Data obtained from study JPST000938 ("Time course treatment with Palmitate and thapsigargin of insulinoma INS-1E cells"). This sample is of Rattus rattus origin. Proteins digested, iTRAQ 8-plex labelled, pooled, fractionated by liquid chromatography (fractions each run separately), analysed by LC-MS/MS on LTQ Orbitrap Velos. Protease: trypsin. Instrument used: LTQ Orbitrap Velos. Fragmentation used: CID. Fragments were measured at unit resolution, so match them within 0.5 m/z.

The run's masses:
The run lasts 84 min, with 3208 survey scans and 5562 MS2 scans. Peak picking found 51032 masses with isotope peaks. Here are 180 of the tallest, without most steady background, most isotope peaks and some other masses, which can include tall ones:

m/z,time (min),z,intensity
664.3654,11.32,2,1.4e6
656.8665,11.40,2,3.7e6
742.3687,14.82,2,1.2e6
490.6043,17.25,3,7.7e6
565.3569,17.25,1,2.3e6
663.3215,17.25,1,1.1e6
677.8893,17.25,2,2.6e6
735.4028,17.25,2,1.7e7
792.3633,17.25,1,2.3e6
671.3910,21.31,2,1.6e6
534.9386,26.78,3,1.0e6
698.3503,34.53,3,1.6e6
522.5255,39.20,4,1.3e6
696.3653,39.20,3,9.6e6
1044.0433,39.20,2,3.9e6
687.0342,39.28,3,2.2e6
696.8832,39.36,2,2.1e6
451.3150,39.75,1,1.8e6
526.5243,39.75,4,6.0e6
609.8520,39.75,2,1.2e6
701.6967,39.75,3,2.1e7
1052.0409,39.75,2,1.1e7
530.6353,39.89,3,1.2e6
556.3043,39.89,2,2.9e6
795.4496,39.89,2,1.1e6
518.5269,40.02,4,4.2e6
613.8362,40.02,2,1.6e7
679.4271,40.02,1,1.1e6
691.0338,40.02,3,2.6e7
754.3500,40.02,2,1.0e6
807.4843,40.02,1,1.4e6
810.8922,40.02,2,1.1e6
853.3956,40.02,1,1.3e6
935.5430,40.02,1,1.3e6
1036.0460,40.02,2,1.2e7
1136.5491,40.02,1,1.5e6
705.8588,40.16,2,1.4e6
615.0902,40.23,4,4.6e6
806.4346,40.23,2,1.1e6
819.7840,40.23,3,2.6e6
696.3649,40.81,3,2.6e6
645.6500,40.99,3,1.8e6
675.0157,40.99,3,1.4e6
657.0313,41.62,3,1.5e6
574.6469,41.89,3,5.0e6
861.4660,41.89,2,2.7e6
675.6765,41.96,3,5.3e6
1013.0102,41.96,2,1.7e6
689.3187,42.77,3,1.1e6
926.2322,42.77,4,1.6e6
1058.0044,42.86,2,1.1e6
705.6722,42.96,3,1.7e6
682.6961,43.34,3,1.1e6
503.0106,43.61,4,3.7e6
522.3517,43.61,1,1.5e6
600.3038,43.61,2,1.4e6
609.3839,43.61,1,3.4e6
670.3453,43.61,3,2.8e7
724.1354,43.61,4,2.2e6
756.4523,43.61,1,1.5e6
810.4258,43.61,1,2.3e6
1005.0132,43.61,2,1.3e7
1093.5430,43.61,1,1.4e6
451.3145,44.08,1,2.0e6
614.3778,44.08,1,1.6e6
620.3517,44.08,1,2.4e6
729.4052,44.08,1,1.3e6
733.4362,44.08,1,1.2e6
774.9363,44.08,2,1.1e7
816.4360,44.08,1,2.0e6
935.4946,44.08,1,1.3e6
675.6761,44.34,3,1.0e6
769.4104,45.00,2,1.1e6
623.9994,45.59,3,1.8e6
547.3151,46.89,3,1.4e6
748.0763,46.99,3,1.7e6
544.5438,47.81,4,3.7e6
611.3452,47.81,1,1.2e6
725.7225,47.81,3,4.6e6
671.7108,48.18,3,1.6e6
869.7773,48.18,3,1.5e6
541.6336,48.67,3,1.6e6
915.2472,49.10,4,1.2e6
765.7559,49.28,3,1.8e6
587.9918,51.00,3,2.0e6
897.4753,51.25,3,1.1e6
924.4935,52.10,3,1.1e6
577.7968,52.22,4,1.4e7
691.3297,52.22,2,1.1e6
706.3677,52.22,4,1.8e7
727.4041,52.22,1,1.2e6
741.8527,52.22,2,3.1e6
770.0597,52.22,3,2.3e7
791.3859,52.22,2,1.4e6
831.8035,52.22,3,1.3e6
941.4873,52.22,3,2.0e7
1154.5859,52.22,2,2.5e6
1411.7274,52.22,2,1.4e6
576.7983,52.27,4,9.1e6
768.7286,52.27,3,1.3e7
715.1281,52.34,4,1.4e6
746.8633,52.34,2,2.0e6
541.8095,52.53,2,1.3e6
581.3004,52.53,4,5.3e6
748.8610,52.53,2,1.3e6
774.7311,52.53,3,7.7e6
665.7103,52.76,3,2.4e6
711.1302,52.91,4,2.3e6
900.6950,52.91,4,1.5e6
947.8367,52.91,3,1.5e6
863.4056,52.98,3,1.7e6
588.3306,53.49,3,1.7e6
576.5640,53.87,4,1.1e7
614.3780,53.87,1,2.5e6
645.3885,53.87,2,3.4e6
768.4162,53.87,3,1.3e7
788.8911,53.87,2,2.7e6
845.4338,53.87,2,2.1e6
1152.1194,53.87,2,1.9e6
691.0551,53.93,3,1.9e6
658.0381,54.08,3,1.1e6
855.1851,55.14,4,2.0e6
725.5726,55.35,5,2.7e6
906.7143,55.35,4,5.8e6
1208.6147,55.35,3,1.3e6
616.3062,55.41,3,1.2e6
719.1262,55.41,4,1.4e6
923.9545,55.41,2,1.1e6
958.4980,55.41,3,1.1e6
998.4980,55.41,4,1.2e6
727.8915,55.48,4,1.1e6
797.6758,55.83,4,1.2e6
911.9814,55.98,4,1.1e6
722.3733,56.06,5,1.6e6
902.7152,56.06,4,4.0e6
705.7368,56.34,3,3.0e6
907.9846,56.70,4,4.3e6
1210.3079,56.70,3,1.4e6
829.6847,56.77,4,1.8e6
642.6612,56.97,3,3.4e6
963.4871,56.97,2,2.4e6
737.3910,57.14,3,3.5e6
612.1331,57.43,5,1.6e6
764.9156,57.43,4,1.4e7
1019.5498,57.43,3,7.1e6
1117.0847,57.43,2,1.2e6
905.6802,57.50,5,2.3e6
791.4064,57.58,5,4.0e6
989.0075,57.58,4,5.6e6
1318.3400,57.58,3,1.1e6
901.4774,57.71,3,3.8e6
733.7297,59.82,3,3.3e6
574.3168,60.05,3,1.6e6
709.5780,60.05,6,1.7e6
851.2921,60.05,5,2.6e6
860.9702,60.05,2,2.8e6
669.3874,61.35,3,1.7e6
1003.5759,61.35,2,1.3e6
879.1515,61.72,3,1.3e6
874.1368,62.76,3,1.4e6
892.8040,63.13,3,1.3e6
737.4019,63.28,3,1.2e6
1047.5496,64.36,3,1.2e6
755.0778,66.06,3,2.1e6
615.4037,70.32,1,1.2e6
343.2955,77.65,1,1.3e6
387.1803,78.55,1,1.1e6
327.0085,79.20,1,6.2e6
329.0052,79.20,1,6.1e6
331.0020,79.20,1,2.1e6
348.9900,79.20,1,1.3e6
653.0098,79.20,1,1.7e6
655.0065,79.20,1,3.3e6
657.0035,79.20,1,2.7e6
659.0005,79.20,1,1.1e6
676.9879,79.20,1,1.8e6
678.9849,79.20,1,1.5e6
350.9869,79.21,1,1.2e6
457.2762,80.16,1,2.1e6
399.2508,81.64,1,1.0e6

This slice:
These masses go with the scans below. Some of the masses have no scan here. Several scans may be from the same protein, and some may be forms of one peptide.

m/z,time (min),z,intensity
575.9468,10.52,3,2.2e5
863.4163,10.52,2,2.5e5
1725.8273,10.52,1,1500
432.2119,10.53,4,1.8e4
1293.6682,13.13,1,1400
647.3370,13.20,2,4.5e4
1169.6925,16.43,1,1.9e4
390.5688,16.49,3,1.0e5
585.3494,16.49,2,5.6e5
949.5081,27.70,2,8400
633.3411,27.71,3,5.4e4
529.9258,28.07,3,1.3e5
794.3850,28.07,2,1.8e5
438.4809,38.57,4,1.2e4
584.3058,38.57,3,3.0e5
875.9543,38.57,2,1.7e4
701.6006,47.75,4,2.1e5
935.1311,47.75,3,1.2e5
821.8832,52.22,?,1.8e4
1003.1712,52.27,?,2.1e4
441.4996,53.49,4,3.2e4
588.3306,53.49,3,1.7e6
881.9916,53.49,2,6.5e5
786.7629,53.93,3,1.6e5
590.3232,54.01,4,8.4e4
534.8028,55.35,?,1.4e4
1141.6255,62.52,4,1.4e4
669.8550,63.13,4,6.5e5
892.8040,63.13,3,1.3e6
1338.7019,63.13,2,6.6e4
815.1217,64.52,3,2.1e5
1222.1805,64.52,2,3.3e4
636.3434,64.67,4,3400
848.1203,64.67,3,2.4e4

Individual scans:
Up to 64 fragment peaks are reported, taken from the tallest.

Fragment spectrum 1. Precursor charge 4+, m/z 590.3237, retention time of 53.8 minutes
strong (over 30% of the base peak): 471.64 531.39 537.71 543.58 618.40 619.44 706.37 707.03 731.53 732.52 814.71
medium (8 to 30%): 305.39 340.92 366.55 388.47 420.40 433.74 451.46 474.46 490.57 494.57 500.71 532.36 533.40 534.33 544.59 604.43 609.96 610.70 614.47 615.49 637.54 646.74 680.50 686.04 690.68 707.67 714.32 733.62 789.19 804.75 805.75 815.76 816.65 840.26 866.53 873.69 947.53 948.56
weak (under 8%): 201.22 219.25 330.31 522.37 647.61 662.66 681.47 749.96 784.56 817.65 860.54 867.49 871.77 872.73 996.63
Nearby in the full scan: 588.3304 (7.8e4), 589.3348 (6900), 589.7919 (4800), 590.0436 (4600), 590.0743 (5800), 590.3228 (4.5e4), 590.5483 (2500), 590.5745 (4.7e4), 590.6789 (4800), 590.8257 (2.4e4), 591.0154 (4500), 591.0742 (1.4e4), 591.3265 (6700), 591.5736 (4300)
Candidate sequences:
- [+304.2054]-DLM[+15.9949]ADLK[+304.2054]SEISGDLAR, firm, 99%
Annotation:
ion	m/z
y6	618.40
y7	731.53
b9 2+	814.71
y5	531.39
b7 2+	706.37
y7 13C	732.52
y6 13C	619.44
y10 2+	690.68
b2	533.40
b5	866.53
y9	947.53
y13 2+	840.26
y5 13C	532.36
y9 2+ or y4	474.46
b3	680.50
y12 2+	804.75
b1	420.40
b2 13C	534.33
y9 13C	948.56
b8 2+	749.96
b5 13C	867.49
y8	860.54

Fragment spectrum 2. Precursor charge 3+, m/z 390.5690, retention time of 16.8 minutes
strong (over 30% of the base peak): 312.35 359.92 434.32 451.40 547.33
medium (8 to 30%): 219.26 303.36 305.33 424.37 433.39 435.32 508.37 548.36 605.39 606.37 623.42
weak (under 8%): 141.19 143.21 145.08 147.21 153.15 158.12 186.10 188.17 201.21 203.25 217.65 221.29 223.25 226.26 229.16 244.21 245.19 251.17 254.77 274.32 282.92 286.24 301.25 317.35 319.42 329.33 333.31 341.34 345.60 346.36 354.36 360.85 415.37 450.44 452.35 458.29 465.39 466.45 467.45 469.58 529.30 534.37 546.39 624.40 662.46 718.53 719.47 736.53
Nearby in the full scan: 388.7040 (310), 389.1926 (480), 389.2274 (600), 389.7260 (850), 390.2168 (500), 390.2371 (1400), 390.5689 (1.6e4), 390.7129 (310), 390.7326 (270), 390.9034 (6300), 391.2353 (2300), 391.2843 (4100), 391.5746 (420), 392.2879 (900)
Candidate sequences:
- [+304.2054]-QGGGGGK[+304.2054] isolated at M+1, good, 85%
- [+304.2054]-GGAGGGGK[+304.2054] isolated at M+1, speculative, 5%
Annotation (first sequence):
ion	m/z
y1-NH3	434.32
b3	547.33
b6 2+	359.92
y1	451.40
y4-NH3	605.39
b1 or y1-H2O	433.39
b3 13C	548.36
y1-NH3 13C	435.32
y2	508.37
b6	718.53
y1 13C	452.35
y6	736.53

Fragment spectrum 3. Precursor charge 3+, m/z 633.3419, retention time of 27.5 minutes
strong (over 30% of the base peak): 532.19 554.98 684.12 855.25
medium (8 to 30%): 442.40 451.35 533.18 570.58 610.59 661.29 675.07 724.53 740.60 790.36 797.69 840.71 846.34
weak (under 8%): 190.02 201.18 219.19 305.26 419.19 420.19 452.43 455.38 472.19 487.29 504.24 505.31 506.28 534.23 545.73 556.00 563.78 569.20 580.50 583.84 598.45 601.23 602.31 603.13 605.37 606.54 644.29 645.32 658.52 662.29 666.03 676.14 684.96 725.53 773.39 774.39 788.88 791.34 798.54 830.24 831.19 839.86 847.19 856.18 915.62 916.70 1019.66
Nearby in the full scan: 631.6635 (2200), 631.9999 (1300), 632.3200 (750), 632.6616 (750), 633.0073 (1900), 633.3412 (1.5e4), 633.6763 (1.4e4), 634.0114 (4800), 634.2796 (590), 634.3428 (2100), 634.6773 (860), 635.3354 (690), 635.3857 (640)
Candidate sequences:
- [+42.0106]-M[+15.9949]DNIEEPQK[+304.2054]K[+304.2054], firm, 99%
Annotation:
ion	m/z
y4 2+	554.98
y6 2+	684.12
b4	532.19
y9 2+	855.25
y8 2+	797.69
y1	451.35
y6-H2O 2+	675.07
y7 2+	740.60
y5-H2O 2+	610.59
b6	790.36
b4 13C	533.18
b5	661.29
y9 3+	570.58
y9-H2O 2+ or y9-NH3 2+	846.34
b9 2+	724.53
y2 2+	442.40
b3	419.19
b5-NH3	644.29
b6 13C	791.34
b1	190.02
b5 13C	662.29
b2	305.26
y1 13C	452.43
b5-NH3 13C	645.32

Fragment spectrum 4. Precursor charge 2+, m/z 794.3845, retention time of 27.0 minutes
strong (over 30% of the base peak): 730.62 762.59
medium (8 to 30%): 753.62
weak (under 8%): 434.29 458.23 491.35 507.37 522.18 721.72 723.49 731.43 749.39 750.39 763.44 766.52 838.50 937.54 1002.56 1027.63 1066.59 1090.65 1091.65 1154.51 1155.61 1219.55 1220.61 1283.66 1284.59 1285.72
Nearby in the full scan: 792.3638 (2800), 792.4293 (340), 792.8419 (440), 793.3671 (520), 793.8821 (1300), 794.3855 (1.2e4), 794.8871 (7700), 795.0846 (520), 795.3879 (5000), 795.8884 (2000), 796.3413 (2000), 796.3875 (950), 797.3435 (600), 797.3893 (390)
Candidate sequences:
- [+304.2054]-EGM[+15.9949]SIVEAM[+15.9949]ER, good, 90%
Annotation:
ion	m/z
b1	434.29
y4	522.18
b2	491.35
b7	1066.59
b6	937.54
b5	838.50

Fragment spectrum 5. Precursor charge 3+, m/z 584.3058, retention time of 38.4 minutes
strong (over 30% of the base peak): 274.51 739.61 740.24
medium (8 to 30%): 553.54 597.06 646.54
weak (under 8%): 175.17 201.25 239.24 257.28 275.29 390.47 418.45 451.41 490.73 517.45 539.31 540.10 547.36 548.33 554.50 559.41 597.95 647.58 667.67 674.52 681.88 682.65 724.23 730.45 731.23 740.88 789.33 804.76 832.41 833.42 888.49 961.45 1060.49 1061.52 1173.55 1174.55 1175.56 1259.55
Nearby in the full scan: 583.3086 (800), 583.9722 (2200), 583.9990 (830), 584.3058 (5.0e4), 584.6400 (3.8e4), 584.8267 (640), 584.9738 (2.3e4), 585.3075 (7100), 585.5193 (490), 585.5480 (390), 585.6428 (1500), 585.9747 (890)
Candidate sequences:
- [+304.2054]-IVEC[+57.0215]RDDGIDVR, firm, 99%
Annotation:
ion	m/z
b10 2+	739.61
y2	274.51
b7 2+	597.06
y9 2+	553.54
b3	646.54
b1	418.45
y5	559.41
b6 2+	539.31
y11 2+	667.67
y1	175.17
b2	517.45
y2-NH3	257.28
b9 2+	681.88
b3 13C	647.58
y6	674.52

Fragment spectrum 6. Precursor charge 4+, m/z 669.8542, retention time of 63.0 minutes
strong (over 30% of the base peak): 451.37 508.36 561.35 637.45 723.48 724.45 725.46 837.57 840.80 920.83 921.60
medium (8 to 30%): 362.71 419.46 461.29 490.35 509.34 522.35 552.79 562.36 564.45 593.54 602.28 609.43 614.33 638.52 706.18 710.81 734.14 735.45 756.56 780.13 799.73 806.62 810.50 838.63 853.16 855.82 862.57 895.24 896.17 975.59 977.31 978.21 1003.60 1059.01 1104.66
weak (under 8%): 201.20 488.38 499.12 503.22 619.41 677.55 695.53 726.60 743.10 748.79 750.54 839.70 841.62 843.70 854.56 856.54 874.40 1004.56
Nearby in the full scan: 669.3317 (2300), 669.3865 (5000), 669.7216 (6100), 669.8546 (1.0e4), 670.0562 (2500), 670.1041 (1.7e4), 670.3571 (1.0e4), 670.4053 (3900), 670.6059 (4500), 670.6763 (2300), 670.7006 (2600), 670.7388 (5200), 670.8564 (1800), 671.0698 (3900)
Candidate sequences:
- [+304.2054]-GAGAYIC[+57.0215]GEETALIESIEGK[+304.2054], firm, 99%
Annotation:
ion	m/z
y14 2+ or b15 2+	920.83
b5	724.45
y2	508.36
y3	637.45
y1	451.37
b4	561.35
y5 or b6	837.57
y13 2+	840.80
b5 13C	725.46
y5 2+ or b6 2+	419.46
b12-H2O 2+	734.14
y15 2+	977.31
b13 2+	799.73
y3 13C	638.52
b19-H2O 2+	1104.66
y2 13C	509.34
b4 13C	562.36
b3	490.35
y16 2+	1059.01
y3-H2O	619.41
b12 2+	743.10
y4	750.54

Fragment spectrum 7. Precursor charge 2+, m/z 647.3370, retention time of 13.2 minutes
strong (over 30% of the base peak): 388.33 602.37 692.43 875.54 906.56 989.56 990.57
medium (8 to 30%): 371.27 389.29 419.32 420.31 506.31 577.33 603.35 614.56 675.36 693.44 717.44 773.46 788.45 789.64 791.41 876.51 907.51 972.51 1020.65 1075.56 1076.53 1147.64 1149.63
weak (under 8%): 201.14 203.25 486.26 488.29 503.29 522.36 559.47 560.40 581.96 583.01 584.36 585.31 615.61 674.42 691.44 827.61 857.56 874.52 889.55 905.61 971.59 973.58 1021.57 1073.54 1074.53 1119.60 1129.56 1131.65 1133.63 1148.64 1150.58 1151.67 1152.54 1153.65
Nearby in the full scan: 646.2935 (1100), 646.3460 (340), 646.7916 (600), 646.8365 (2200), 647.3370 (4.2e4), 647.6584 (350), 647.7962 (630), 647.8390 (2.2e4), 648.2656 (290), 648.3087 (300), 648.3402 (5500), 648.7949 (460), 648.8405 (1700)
Candidate sequences:
- [+304.2054]-NSADVDNVR, firm, 99%
Annotation:
ion	m/z
y5	602.37
b4	692.43
y3	388.33
b6	906.56
y8	875.54
b1	419.32
y5 13C	603.35
b4 13C	693.44
b6 13C	907.51
b7	1020.65
y7	788.45
y8 13C	876.51
b5-H2O	773.46
y3-NH3	371.27
y3 13C	389.29
y6	717.44
b1 13C	420.31
b4-NH3	675.36
b3	577.33
b5	791.41
y7 13C	789.64
b2	506.31
b8	1119.60
y4	503.29
b7 13C	1021.57
b2-H2O	488.29
b3-H2O	559.47
b6-NH3	889.55
b4-H2O	674.42
y5-NH3	585.31
y8-H2O	857.56
y5-H2O	584.36
y4-NH3	486.26

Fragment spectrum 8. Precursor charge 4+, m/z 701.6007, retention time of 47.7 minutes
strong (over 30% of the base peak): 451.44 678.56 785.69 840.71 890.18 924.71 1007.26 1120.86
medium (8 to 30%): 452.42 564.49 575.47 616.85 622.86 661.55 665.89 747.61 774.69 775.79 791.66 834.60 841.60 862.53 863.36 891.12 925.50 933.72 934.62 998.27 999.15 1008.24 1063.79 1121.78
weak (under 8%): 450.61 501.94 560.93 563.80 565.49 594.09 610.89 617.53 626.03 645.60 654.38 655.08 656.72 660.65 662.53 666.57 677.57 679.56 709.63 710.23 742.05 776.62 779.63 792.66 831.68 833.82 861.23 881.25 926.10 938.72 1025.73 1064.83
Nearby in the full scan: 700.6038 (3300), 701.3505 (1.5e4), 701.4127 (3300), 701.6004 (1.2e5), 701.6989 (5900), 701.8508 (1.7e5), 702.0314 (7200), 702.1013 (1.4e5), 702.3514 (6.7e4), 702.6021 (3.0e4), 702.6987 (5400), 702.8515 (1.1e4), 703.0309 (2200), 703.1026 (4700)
Candidate sequences:
- [+304.2054]-C[+57.0215]EHDGVM[+15.9949]TGAN[+0.9840]GEVSFINIK[+304.2054], good, 90%
Annotation:
ion	m/z
y1	451.44
b15-H2O 2+	924.71
b16 2+	1007.26
b14 2+	890.18
b13 2+	840.71
b18 2+	1120.86
y3	678.56
y2	564.49
b16-H2O 2+	998.27
b15 2+	933.72
y4	791.66
y3-NH3	661.55
b17 2+	1063.79
b11 2+	747.61
y4-NH3 or y19-H2O 3+	774.69
b7 2+	575.47
y4 13C	792.66
y3-NH3 13C	662.53
y2 13C	565.49
y6	1025.73
y3 13C	679.56
y5	938.72

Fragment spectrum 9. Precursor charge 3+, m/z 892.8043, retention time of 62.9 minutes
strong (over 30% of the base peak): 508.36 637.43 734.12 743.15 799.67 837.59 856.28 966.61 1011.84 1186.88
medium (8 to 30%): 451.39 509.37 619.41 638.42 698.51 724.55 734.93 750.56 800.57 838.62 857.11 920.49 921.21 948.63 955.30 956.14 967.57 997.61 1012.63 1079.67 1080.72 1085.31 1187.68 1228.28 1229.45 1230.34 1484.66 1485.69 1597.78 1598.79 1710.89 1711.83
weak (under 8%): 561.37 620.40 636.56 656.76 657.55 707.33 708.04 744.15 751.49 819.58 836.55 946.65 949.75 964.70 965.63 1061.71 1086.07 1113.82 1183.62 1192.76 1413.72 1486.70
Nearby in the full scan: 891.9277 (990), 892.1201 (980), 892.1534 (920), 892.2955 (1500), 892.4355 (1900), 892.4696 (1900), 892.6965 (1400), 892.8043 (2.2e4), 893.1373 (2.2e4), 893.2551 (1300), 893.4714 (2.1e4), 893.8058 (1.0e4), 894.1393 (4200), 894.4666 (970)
Same neutral mass as scan 6, at another charge and at about the same time. The peaks in common include scan 6's b4, b5, b12 2+, b13 2+, y1, y2, y3 and y4.
Candidate sequences:
- [+304.2054]-GAGAYIC[+57.0215]GEETALIESIEGK[+304.2054], firm, 99%
Annotation:
ion	m/z
b12-H2O 2+	734.12
b14 2+	856.28
y3	637.43
b13 2+	799.67
y2	508.36
y5	837.59
y6	966.61
b12 2+	743.15
b17-H2O 2+	1011.84
b16-H2O 2+	955.30
b11-H2O 2+	698.51
y4	750.56
y6 13C	967.57
y1	451.39
y5 13C	838.62
y3-H2O	619.41
b12	1484.66
y3 13C	638.42
y7	1079.67
b13	1597.78
b12 13C	1485.69
b14	1710.89
b5	724.55
b7	997.61
b13 13C	1598.79
y6-H2O	948.63
y2 13C	509.37
b18 2+ or y17-H2O 2+	1085.31
y14 2+ or b15 2+	920.49
y7 13C	1080.72
b14 13C	1711.83
b9	1183.62
y4 13C	751.49
b4	561.37
y8	1192.76
b10 2+	656.76
y7-H2O	1061.71
b11	1413.72
y6-H2O 13C	949.75

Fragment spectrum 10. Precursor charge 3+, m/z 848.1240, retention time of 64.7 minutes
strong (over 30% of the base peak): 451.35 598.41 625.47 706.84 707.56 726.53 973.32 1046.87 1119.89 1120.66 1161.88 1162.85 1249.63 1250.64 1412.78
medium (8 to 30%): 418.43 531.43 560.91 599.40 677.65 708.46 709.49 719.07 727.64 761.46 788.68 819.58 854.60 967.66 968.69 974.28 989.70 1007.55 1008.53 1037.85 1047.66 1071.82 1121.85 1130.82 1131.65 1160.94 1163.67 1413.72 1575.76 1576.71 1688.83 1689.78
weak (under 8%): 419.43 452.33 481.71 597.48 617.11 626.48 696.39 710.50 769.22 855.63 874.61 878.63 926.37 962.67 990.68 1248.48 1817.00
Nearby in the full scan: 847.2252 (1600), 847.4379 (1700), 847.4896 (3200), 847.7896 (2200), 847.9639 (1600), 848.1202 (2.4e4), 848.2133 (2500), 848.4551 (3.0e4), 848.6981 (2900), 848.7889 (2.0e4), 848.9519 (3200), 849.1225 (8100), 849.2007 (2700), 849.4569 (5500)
Candidate sequences:
- [+304.2054]-ITTEEEIEYYIQQFK[+304.2054], firm, 99%
Annotation:
ion	m/z
b14 2+	1046.87
y2	598.41
b8	1249.63
b8 2+	625.47
y1	451.35
b9 2+	706.84
b13 2+	973.32
y3	726.53
b9	1412.78
b8 13C	1250.64
b6	1007.55
y3-NH3	709.49
y5	967.66
b11	1688.83
b10 2+	788.68
b7 2+	560.91
y4	854.60
b9 13C	1413.72
y2 13C	599.40
b10	1575.76
y3 13C	727.64
b11 13C	1689.78
b1	418.43
b6 13C	1008.53
b10 13C	1576.71
y5 13C	968.69
y6	1130.82
b14-H2O 2+	1037.85
y3-NH3 13C	710.50
b5	878.63
y1 13C	452.33
y4 13C	855.63
b12	1817.00
b1 13C	419.43

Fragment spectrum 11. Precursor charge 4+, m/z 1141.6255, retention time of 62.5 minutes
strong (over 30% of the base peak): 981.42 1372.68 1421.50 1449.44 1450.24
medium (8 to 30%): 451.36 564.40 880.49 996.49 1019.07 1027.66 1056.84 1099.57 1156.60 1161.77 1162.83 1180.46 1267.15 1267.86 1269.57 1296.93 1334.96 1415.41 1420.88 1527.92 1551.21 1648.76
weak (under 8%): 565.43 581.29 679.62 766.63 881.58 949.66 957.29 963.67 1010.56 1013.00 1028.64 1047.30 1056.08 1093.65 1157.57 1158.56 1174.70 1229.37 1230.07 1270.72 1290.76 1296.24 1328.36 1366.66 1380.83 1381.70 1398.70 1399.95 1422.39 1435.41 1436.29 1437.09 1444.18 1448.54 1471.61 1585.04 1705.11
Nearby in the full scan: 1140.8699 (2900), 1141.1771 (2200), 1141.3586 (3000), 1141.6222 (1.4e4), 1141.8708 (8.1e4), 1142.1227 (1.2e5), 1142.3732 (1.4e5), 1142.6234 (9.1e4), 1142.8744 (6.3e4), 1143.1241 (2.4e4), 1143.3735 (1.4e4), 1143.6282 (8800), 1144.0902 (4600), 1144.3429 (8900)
Candidate sequences:
- [+304.2054]-IVK[+304.2054]PNGEK[+304.2054]PDEFESGISQALLELEM[+15.9949]NSDLK[+304.2054], good, 90%
Annotation:
ion	m/z
y1	451.36
y7	1156.60
y6	1027.66
y2	564.40
y5	880.49
b10 2+	996.49
y8	1269.57
b3	949.66
y7 13C	1157.57
y9	1398.70
y9-NH3	1381.70
y2 13C	565.43
y6-NH3	1010.56
y5 13C	881.58

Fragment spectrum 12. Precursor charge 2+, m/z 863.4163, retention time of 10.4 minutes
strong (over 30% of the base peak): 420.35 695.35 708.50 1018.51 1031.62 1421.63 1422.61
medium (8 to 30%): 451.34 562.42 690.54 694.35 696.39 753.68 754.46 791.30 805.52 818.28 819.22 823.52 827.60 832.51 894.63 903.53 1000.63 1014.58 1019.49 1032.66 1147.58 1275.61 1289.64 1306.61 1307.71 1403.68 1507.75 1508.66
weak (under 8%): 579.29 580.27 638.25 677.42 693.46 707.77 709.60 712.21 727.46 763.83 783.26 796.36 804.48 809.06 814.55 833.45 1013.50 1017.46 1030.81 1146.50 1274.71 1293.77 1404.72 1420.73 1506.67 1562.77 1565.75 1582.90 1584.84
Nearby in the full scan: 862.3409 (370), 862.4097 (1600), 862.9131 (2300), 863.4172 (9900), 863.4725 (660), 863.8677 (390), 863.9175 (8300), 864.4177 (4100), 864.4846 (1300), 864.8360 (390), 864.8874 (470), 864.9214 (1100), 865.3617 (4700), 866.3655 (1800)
Candidate sequences:
- [+304.2054]-DC[+57.0215]DHADEQK[+304.2054], firm, 99%
Annotation:
ion	m/z
b3	695.35
y6	1031.62
b6	1018.51
y3	708.50
b1	420.35
y6 13C	1032.66
y8	1306.61
b4	832.51
b6 13C	1019.49
b8	1275.61
b7	1147.58
b3 13C	696.39
y3-H2O	690.54
y5	894.63
y2-NH3 or b2-H2O	562.42
y6-NH3	1014.58
y4	823.52
y8 13C	1307.71
b5	903.53
y4-H2O	805.52
y8-NH3	1289.64
y1	451.34
y3 13C	709.60
b3-H2O	677.42
a4	804.48
b4-H2O	814.55
b4 13C	833.45

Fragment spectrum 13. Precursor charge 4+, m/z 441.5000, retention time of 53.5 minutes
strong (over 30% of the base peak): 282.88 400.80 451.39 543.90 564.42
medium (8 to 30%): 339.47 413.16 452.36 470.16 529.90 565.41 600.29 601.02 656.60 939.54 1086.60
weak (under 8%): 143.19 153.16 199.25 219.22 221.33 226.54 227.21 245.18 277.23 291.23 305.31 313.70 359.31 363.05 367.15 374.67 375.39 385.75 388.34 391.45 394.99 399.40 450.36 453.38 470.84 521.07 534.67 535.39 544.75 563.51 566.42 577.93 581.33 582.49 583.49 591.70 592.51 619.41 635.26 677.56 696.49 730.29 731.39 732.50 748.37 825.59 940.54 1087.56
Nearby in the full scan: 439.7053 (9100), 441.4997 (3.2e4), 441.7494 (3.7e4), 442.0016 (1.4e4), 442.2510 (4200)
Candidate sequences:
- [+304.2054]-FEDENFILK[+304.2054], firm, 99%
Annotation:
ion	m/z
b6 2+	543.90
y2	564.42
y1	451.39
y2 2+	282.88
y2 13C	565.41
y3 2+	339.47
b7 2+	600.29
b5	939.54
y4 2+ or b4 2+	413.16
y5 2+ or b5 2+	470.16
b6	1086.60
y8 2+	656.60
b5 13C	940.54
b2	581.33
b6 13C	1087.56
y3	677.56
b3	696.49
b2 13C	582.49
b4	825.59

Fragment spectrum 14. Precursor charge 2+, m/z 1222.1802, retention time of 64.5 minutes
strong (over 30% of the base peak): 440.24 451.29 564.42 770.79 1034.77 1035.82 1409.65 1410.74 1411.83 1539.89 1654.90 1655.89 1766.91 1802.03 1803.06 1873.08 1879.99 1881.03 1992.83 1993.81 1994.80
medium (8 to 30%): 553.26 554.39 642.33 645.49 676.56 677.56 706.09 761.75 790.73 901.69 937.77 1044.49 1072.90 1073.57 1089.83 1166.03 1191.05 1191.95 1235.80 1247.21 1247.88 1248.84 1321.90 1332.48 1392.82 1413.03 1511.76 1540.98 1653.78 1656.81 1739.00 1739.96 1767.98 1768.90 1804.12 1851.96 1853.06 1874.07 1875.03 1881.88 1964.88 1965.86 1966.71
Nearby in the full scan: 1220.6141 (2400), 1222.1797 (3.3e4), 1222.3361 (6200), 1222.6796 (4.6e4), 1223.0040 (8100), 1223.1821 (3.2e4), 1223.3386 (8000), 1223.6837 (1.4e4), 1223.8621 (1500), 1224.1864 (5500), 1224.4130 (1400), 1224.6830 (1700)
Candidate sequences:
- [+42.0106]-ASVGTLAFDEYGRPFLIIK[+304.2054], firm, 99%
Annotation:
ion	m/z
y9	1410.74
b13	1409.65
y11	1654.90
y1	451.29
y6	1034.77
y10 2+	770.79
b17 13C	1881.03
b17	1879.99
y6 13C	1035.82
y13	1873.08
y9 13C	1411.83
y12	1802.03
y12 13C	1803.06
y11 13C	1655.89
y2	564.42
y10	1539.89
b5-H2O	440.24
b16	1766.91
b16 13C	1767.98
b6-H2O	553.26
y8	1247.88
y10 13C	1540.98
y13 13C	1874.07
y8 13C	1248.84
a17	1851.96
b15	1653.78
y3	677.56
y5	937.77
b7	642.33
y16 2+	1072.90
y12 2+	901.69
b6-H2O 13C	554.39
y9 2+	706.09
y4	790.73

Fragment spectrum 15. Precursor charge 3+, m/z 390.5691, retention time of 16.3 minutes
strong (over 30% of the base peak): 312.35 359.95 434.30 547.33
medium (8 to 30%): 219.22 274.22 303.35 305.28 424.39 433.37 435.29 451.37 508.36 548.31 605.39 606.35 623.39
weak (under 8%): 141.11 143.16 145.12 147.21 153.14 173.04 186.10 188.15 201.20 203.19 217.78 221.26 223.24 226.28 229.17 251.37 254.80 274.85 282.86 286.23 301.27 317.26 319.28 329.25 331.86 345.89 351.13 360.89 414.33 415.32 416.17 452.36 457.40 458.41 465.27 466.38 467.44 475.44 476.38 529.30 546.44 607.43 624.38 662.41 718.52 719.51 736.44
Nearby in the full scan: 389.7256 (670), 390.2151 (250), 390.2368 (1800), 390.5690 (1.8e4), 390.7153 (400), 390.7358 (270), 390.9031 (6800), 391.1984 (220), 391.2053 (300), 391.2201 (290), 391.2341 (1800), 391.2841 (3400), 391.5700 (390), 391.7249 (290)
Candidate sequences:
- [+304.2054]-QGGGGGK[+304.2054] isolated at M+1, good, 90%
Annotation:
ion	m/z
y1-NH3	434.30
b3	547.33
b6 2+	359.95
y1	451.37
y4-NH3	605.39
y1-NH3 13C	435.29
y2	508.36
b1 or y1-H2O	433.37
b3 13C	548.31
b3 2+ or y3-H2O 2+	274.22
y4-NH3 13C	606.35
b6	718.52
y1 13C	452.36
b3-H2O	529.30

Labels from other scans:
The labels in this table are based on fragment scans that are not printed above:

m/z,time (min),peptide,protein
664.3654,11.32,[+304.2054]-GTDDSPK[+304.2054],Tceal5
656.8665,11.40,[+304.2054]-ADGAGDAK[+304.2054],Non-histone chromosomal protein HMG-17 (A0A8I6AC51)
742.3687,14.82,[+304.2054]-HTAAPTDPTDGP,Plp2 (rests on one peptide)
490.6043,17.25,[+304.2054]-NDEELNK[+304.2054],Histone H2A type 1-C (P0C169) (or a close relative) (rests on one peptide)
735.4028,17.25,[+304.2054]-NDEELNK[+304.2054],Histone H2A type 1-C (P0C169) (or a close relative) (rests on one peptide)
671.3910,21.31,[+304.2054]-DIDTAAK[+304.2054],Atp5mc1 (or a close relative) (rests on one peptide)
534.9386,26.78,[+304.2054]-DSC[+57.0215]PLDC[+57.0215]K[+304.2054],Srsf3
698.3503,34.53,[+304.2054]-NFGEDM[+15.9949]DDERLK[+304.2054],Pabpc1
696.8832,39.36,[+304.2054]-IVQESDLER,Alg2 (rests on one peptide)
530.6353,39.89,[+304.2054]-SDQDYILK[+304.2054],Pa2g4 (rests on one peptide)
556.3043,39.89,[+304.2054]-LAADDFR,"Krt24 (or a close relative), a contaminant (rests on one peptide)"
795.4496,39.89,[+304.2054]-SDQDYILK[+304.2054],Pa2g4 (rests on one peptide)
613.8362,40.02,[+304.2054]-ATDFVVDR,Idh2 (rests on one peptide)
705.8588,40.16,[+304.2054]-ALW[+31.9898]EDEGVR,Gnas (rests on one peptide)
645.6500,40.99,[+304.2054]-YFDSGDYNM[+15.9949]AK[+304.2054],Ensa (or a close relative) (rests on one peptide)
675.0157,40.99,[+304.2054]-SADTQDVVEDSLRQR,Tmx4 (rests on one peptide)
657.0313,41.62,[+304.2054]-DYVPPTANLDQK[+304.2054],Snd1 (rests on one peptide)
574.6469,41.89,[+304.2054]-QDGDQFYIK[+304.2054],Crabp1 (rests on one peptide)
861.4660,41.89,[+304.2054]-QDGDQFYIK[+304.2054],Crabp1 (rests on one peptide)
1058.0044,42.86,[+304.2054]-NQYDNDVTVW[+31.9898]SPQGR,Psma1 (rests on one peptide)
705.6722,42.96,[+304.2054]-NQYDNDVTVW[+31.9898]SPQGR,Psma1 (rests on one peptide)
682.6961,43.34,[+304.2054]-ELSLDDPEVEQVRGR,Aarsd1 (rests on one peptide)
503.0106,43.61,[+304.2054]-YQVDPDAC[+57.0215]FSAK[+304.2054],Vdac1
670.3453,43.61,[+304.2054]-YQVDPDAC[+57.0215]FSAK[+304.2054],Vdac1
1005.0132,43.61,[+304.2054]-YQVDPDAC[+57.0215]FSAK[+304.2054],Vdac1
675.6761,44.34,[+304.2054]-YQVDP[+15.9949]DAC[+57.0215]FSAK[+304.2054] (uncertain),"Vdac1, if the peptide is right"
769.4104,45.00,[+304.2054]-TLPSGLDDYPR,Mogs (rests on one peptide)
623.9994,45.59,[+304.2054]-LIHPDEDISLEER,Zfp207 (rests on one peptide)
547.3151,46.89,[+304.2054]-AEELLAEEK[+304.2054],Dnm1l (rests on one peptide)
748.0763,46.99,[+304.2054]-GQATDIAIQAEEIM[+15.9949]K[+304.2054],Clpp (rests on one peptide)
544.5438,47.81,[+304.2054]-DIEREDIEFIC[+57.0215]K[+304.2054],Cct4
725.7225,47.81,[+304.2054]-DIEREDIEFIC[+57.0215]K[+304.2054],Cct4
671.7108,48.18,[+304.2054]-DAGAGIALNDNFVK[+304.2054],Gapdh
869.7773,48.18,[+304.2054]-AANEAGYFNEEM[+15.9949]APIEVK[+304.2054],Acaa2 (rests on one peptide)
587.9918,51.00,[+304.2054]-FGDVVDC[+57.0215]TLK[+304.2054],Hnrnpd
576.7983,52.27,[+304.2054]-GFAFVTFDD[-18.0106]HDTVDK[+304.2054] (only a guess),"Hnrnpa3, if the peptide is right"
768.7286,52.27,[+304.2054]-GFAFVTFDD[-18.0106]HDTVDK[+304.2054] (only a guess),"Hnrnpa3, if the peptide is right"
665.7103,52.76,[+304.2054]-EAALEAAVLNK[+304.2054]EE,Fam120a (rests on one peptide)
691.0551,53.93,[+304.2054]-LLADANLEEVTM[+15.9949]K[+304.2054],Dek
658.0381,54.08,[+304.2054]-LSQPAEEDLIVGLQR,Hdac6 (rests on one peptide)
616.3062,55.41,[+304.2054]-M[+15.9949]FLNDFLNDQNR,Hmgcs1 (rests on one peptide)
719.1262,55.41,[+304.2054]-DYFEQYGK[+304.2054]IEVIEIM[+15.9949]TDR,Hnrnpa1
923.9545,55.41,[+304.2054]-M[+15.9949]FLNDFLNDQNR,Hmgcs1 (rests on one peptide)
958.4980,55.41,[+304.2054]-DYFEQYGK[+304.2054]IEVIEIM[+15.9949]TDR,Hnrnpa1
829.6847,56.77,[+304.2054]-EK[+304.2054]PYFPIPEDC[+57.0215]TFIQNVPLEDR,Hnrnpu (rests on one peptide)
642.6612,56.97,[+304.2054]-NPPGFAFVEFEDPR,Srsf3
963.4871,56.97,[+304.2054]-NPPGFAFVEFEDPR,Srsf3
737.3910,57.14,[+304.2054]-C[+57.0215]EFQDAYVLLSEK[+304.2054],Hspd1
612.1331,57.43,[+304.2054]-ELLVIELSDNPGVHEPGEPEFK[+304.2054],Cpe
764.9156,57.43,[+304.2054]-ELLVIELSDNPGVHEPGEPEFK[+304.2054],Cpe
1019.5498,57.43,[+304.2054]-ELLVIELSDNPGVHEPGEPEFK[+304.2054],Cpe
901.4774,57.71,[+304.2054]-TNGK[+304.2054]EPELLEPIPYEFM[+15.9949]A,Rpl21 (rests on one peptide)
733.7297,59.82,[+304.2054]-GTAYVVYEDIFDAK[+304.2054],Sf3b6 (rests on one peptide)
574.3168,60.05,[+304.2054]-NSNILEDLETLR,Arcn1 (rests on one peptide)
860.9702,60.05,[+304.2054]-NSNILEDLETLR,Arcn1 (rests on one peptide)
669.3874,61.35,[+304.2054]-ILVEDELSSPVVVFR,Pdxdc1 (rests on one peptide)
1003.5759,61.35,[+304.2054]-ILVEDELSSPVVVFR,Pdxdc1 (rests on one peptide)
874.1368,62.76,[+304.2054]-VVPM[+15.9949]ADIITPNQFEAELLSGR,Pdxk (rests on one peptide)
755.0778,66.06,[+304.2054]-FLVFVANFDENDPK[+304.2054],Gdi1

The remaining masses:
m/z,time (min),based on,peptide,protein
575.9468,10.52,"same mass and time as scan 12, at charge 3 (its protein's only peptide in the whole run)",[+304.2054]-DC[+57.0215]DHADEQK[+304.2054],Cnbp (rests on one peptide)
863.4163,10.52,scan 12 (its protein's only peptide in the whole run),[+304.2054]-DC[+57.0215]DHADEQK[+304.2054],Cnbp (rests on one peptide)
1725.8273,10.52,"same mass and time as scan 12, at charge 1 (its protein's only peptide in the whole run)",[+304.2054]-DC[+57.0215]DHADEQK[+304.2054],Cnbp (rests on one peptide)
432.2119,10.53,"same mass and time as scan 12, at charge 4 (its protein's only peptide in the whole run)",[+304.2054]-DC[+57.0215]DHADEQK[+304.2054],Cnbp (rests on one peptide)
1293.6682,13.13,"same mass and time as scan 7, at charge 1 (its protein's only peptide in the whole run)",[+304.2054]-NSADVDNVR,Tmem131 (rests on one peptide)
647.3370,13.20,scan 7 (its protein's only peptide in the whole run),[+304.2054]-NSADVDNVR,Tmem131 (rests on one peptide)
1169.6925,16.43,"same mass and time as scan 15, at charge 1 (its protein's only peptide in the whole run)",[+304.2054]-QGGGGGK[+304.2054] isolated at M+1,Vps33a (rests on one peptide)
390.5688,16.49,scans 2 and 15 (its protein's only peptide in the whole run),[+304.2054]-QGGGGGK[+304.2054] isolated at M+1,Vps33a (rests on one peptide)
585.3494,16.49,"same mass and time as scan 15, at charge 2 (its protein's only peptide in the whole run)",[+304.2054]-QGGGGGK[+304.2054] isolated at M+1,Vps33a (rests on one peptide)
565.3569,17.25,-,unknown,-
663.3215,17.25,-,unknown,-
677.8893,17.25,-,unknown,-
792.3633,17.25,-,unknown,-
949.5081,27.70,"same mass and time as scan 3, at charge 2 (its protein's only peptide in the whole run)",[+42.0106]-M[+15.9949]DNIEEPQK[+304.2054]K[+304.2054],Atf7ip (rests on one peptide)
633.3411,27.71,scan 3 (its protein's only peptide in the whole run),[+42.0106]-M[+15.9949]DNIEEPQK[+304.2054]K[+304.2054],Atf7ip (rests on one peptide)
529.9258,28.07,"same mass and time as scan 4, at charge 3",[+304.2054]-EGM[+15.9949]SIVEAM[+15.9949]ER,Ppia
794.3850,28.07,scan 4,[+304.2054]-EGM[+15.9949]SIVEAM[+15.9949]ER,Ppia
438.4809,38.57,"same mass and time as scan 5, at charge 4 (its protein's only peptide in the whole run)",[+304.2054]-IVEC[+57.0215]RDDGIDVR,Hectd3 (rests on one peptide)
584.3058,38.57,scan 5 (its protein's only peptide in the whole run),[+304.2054]-IVEC[+57.0215]RDDGIDVR,Hectd3 (rests on one peptide)
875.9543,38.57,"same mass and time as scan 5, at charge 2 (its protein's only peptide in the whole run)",[+304.2054]-IVEC[+57.0215]RDDGIDVR,Hectd3 (rests on one peptide)
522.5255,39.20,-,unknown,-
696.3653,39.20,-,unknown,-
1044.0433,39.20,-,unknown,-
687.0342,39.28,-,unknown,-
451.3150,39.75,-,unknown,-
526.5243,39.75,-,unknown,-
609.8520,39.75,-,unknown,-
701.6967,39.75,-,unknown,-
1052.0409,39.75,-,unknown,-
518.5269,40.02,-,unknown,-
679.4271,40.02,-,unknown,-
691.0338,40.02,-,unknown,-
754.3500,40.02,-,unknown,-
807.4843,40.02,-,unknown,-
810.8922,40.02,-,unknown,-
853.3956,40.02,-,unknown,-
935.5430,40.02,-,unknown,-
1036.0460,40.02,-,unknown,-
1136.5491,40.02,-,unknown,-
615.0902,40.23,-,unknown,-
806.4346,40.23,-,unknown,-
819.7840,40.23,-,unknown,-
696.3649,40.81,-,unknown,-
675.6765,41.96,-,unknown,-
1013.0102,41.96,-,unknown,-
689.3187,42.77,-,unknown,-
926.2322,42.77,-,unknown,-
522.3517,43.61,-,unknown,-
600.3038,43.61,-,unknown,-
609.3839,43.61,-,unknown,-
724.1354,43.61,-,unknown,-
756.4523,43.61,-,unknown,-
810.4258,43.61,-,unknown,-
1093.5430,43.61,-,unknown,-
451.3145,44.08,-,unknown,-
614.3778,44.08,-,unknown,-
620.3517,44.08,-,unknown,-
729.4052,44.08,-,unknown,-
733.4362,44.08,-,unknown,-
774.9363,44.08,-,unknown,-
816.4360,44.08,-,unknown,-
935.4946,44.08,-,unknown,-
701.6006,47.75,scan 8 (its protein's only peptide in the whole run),[+304.2054]-C[+57.0215]EHDGVM[+15.9949]TGAN[+0.9840]GEVSFINIK[+304.2054],Eif3d (rests on one peptide)
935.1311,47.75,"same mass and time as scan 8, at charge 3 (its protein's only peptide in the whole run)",[+304.2054]-C[+57.0215]EHDGVM[+15.9949]TGAN[+0.9840]GEVSFINIK[+304.2054],Eif3d (rests on one peptide)
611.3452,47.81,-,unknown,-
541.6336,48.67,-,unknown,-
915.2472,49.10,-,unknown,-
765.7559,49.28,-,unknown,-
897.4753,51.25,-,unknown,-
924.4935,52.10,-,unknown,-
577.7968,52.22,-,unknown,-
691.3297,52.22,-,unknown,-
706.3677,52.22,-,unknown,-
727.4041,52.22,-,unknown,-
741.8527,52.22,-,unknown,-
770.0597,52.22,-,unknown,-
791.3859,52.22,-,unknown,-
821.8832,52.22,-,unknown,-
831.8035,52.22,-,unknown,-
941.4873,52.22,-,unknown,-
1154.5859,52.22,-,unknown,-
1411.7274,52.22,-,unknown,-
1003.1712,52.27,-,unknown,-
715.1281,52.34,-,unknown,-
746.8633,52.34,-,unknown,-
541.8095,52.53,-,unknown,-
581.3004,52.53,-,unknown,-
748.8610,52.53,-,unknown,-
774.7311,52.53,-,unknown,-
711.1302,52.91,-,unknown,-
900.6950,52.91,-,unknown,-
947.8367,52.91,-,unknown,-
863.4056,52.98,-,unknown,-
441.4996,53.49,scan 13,[+304.2054]-FEDENFILK[+304.2054],Ppia
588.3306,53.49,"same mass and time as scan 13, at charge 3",[+304.2054]-FEDENFILK[+304.2054],Ppia
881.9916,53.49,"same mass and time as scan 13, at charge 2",[+304.2054]-FEDENFILK[+304.2054],Ppia
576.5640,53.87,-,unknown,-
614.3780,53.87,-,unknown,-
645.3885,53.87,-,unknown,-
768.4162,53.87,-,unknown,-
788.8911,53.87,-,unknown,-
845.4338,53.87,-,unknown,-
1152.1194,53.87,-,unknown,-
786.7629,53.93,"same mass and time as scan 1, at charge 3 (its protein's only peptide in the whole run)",[+304.2054]-DLM[+15.9949]ADLK[+304.2054]SEISGDLAR,Anxa6 (rests on one peptide)
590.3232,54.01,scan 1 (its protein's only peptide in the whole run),[+304.2054]-DLM[+15.9949]ADLK[+304.2054]SEISGDLAR,Anxa6 (rests on one peptide)
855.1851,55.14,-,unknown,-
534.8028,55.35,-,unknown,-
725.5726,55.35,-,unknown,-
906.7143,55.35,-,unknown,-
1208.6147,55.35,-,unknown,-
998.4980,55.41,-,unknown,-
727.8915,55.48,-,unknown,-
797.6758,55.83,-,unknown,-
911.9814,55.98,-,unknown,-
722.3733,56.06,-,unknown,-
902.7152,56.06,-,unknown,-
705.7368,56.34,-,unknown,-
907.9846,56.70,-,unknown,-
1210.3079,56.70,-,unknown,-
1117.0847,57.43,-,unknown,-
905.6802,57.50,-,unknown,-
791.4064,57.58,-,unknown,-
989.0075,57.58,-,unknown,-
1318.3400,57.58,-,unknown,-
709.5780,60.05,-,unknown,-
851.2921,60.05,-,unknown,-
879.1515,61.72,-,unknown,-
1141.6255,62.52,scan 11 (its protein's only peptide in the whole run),[+304.2054]-IVK[+304.2054]PNGEK[+304.2054]PDEFESGISQALLELEM[+15.9949]NSDLK[+304.2054],Rps7 (rests on one peptide)
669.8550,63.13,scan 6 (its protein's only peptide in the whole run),[+304.2054]-GAGAYIC[+57.0215]GEETALIESIEGK[+304.2054],Ndufv1 (rests on one peptide)
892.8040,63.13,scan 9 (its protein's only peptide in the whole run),[+304.2054]-GAGAYIC[+57.0215]GEETALIESIEGK[+304.2054],Ndufv1 (rests on one peptide)
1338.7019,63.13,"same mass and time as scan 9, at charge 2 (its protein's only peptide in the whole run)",[+304.2054]-GAGAYIC[+57.0215]GEETALIESIEGK[+304.2054],Ndufv1 (rests on one peptide)
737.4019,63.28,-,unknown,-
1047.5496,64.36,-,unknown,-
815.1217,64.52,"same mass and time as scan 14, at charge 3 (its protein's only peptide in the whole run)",[+42.0106]-ASVGTLAFDEYGRPFLIIK[+304.2054],Cct5 (rests on one peptide)
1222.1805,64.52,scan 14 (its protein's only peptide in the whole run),[+42.0106]-ASVGTLAFDEYGRPFLIIK[+304.2054],Cct5 (rests on one peptide)
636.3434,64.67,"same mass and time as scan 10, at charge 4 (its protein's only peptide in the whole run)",[+304.2054]-ITTEEEIEYYIQQFK[+304.2054],Ephx2 (rests on one peptide)
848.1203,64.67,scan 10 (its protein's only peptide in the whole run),[+304.2054]-ITTEEEIEYYIQQFK[+304.2054],Ephx2 (rests on one peptide)
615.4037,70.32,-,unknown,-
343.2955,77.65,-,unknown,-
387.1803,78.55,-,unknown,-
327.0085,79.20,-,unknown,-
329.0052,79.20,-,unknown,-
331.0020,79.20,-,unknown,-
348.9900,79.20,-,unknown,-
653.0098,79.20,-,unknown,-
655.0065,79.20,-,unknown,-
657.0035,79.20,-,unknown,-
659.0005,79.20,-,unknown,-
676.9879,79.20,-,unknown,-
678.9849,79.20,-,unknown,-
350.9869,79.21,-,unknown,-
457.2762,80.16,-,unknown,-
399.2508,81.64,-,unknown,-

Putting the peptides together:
- Scans 4 and 13: 2 peptides of Peptidyl-prolyl cis-trans isomerase A (Ppia, P10111, Rattus norvegicus). These scans cover residues 83-91 and 134-144 of its 164 residues.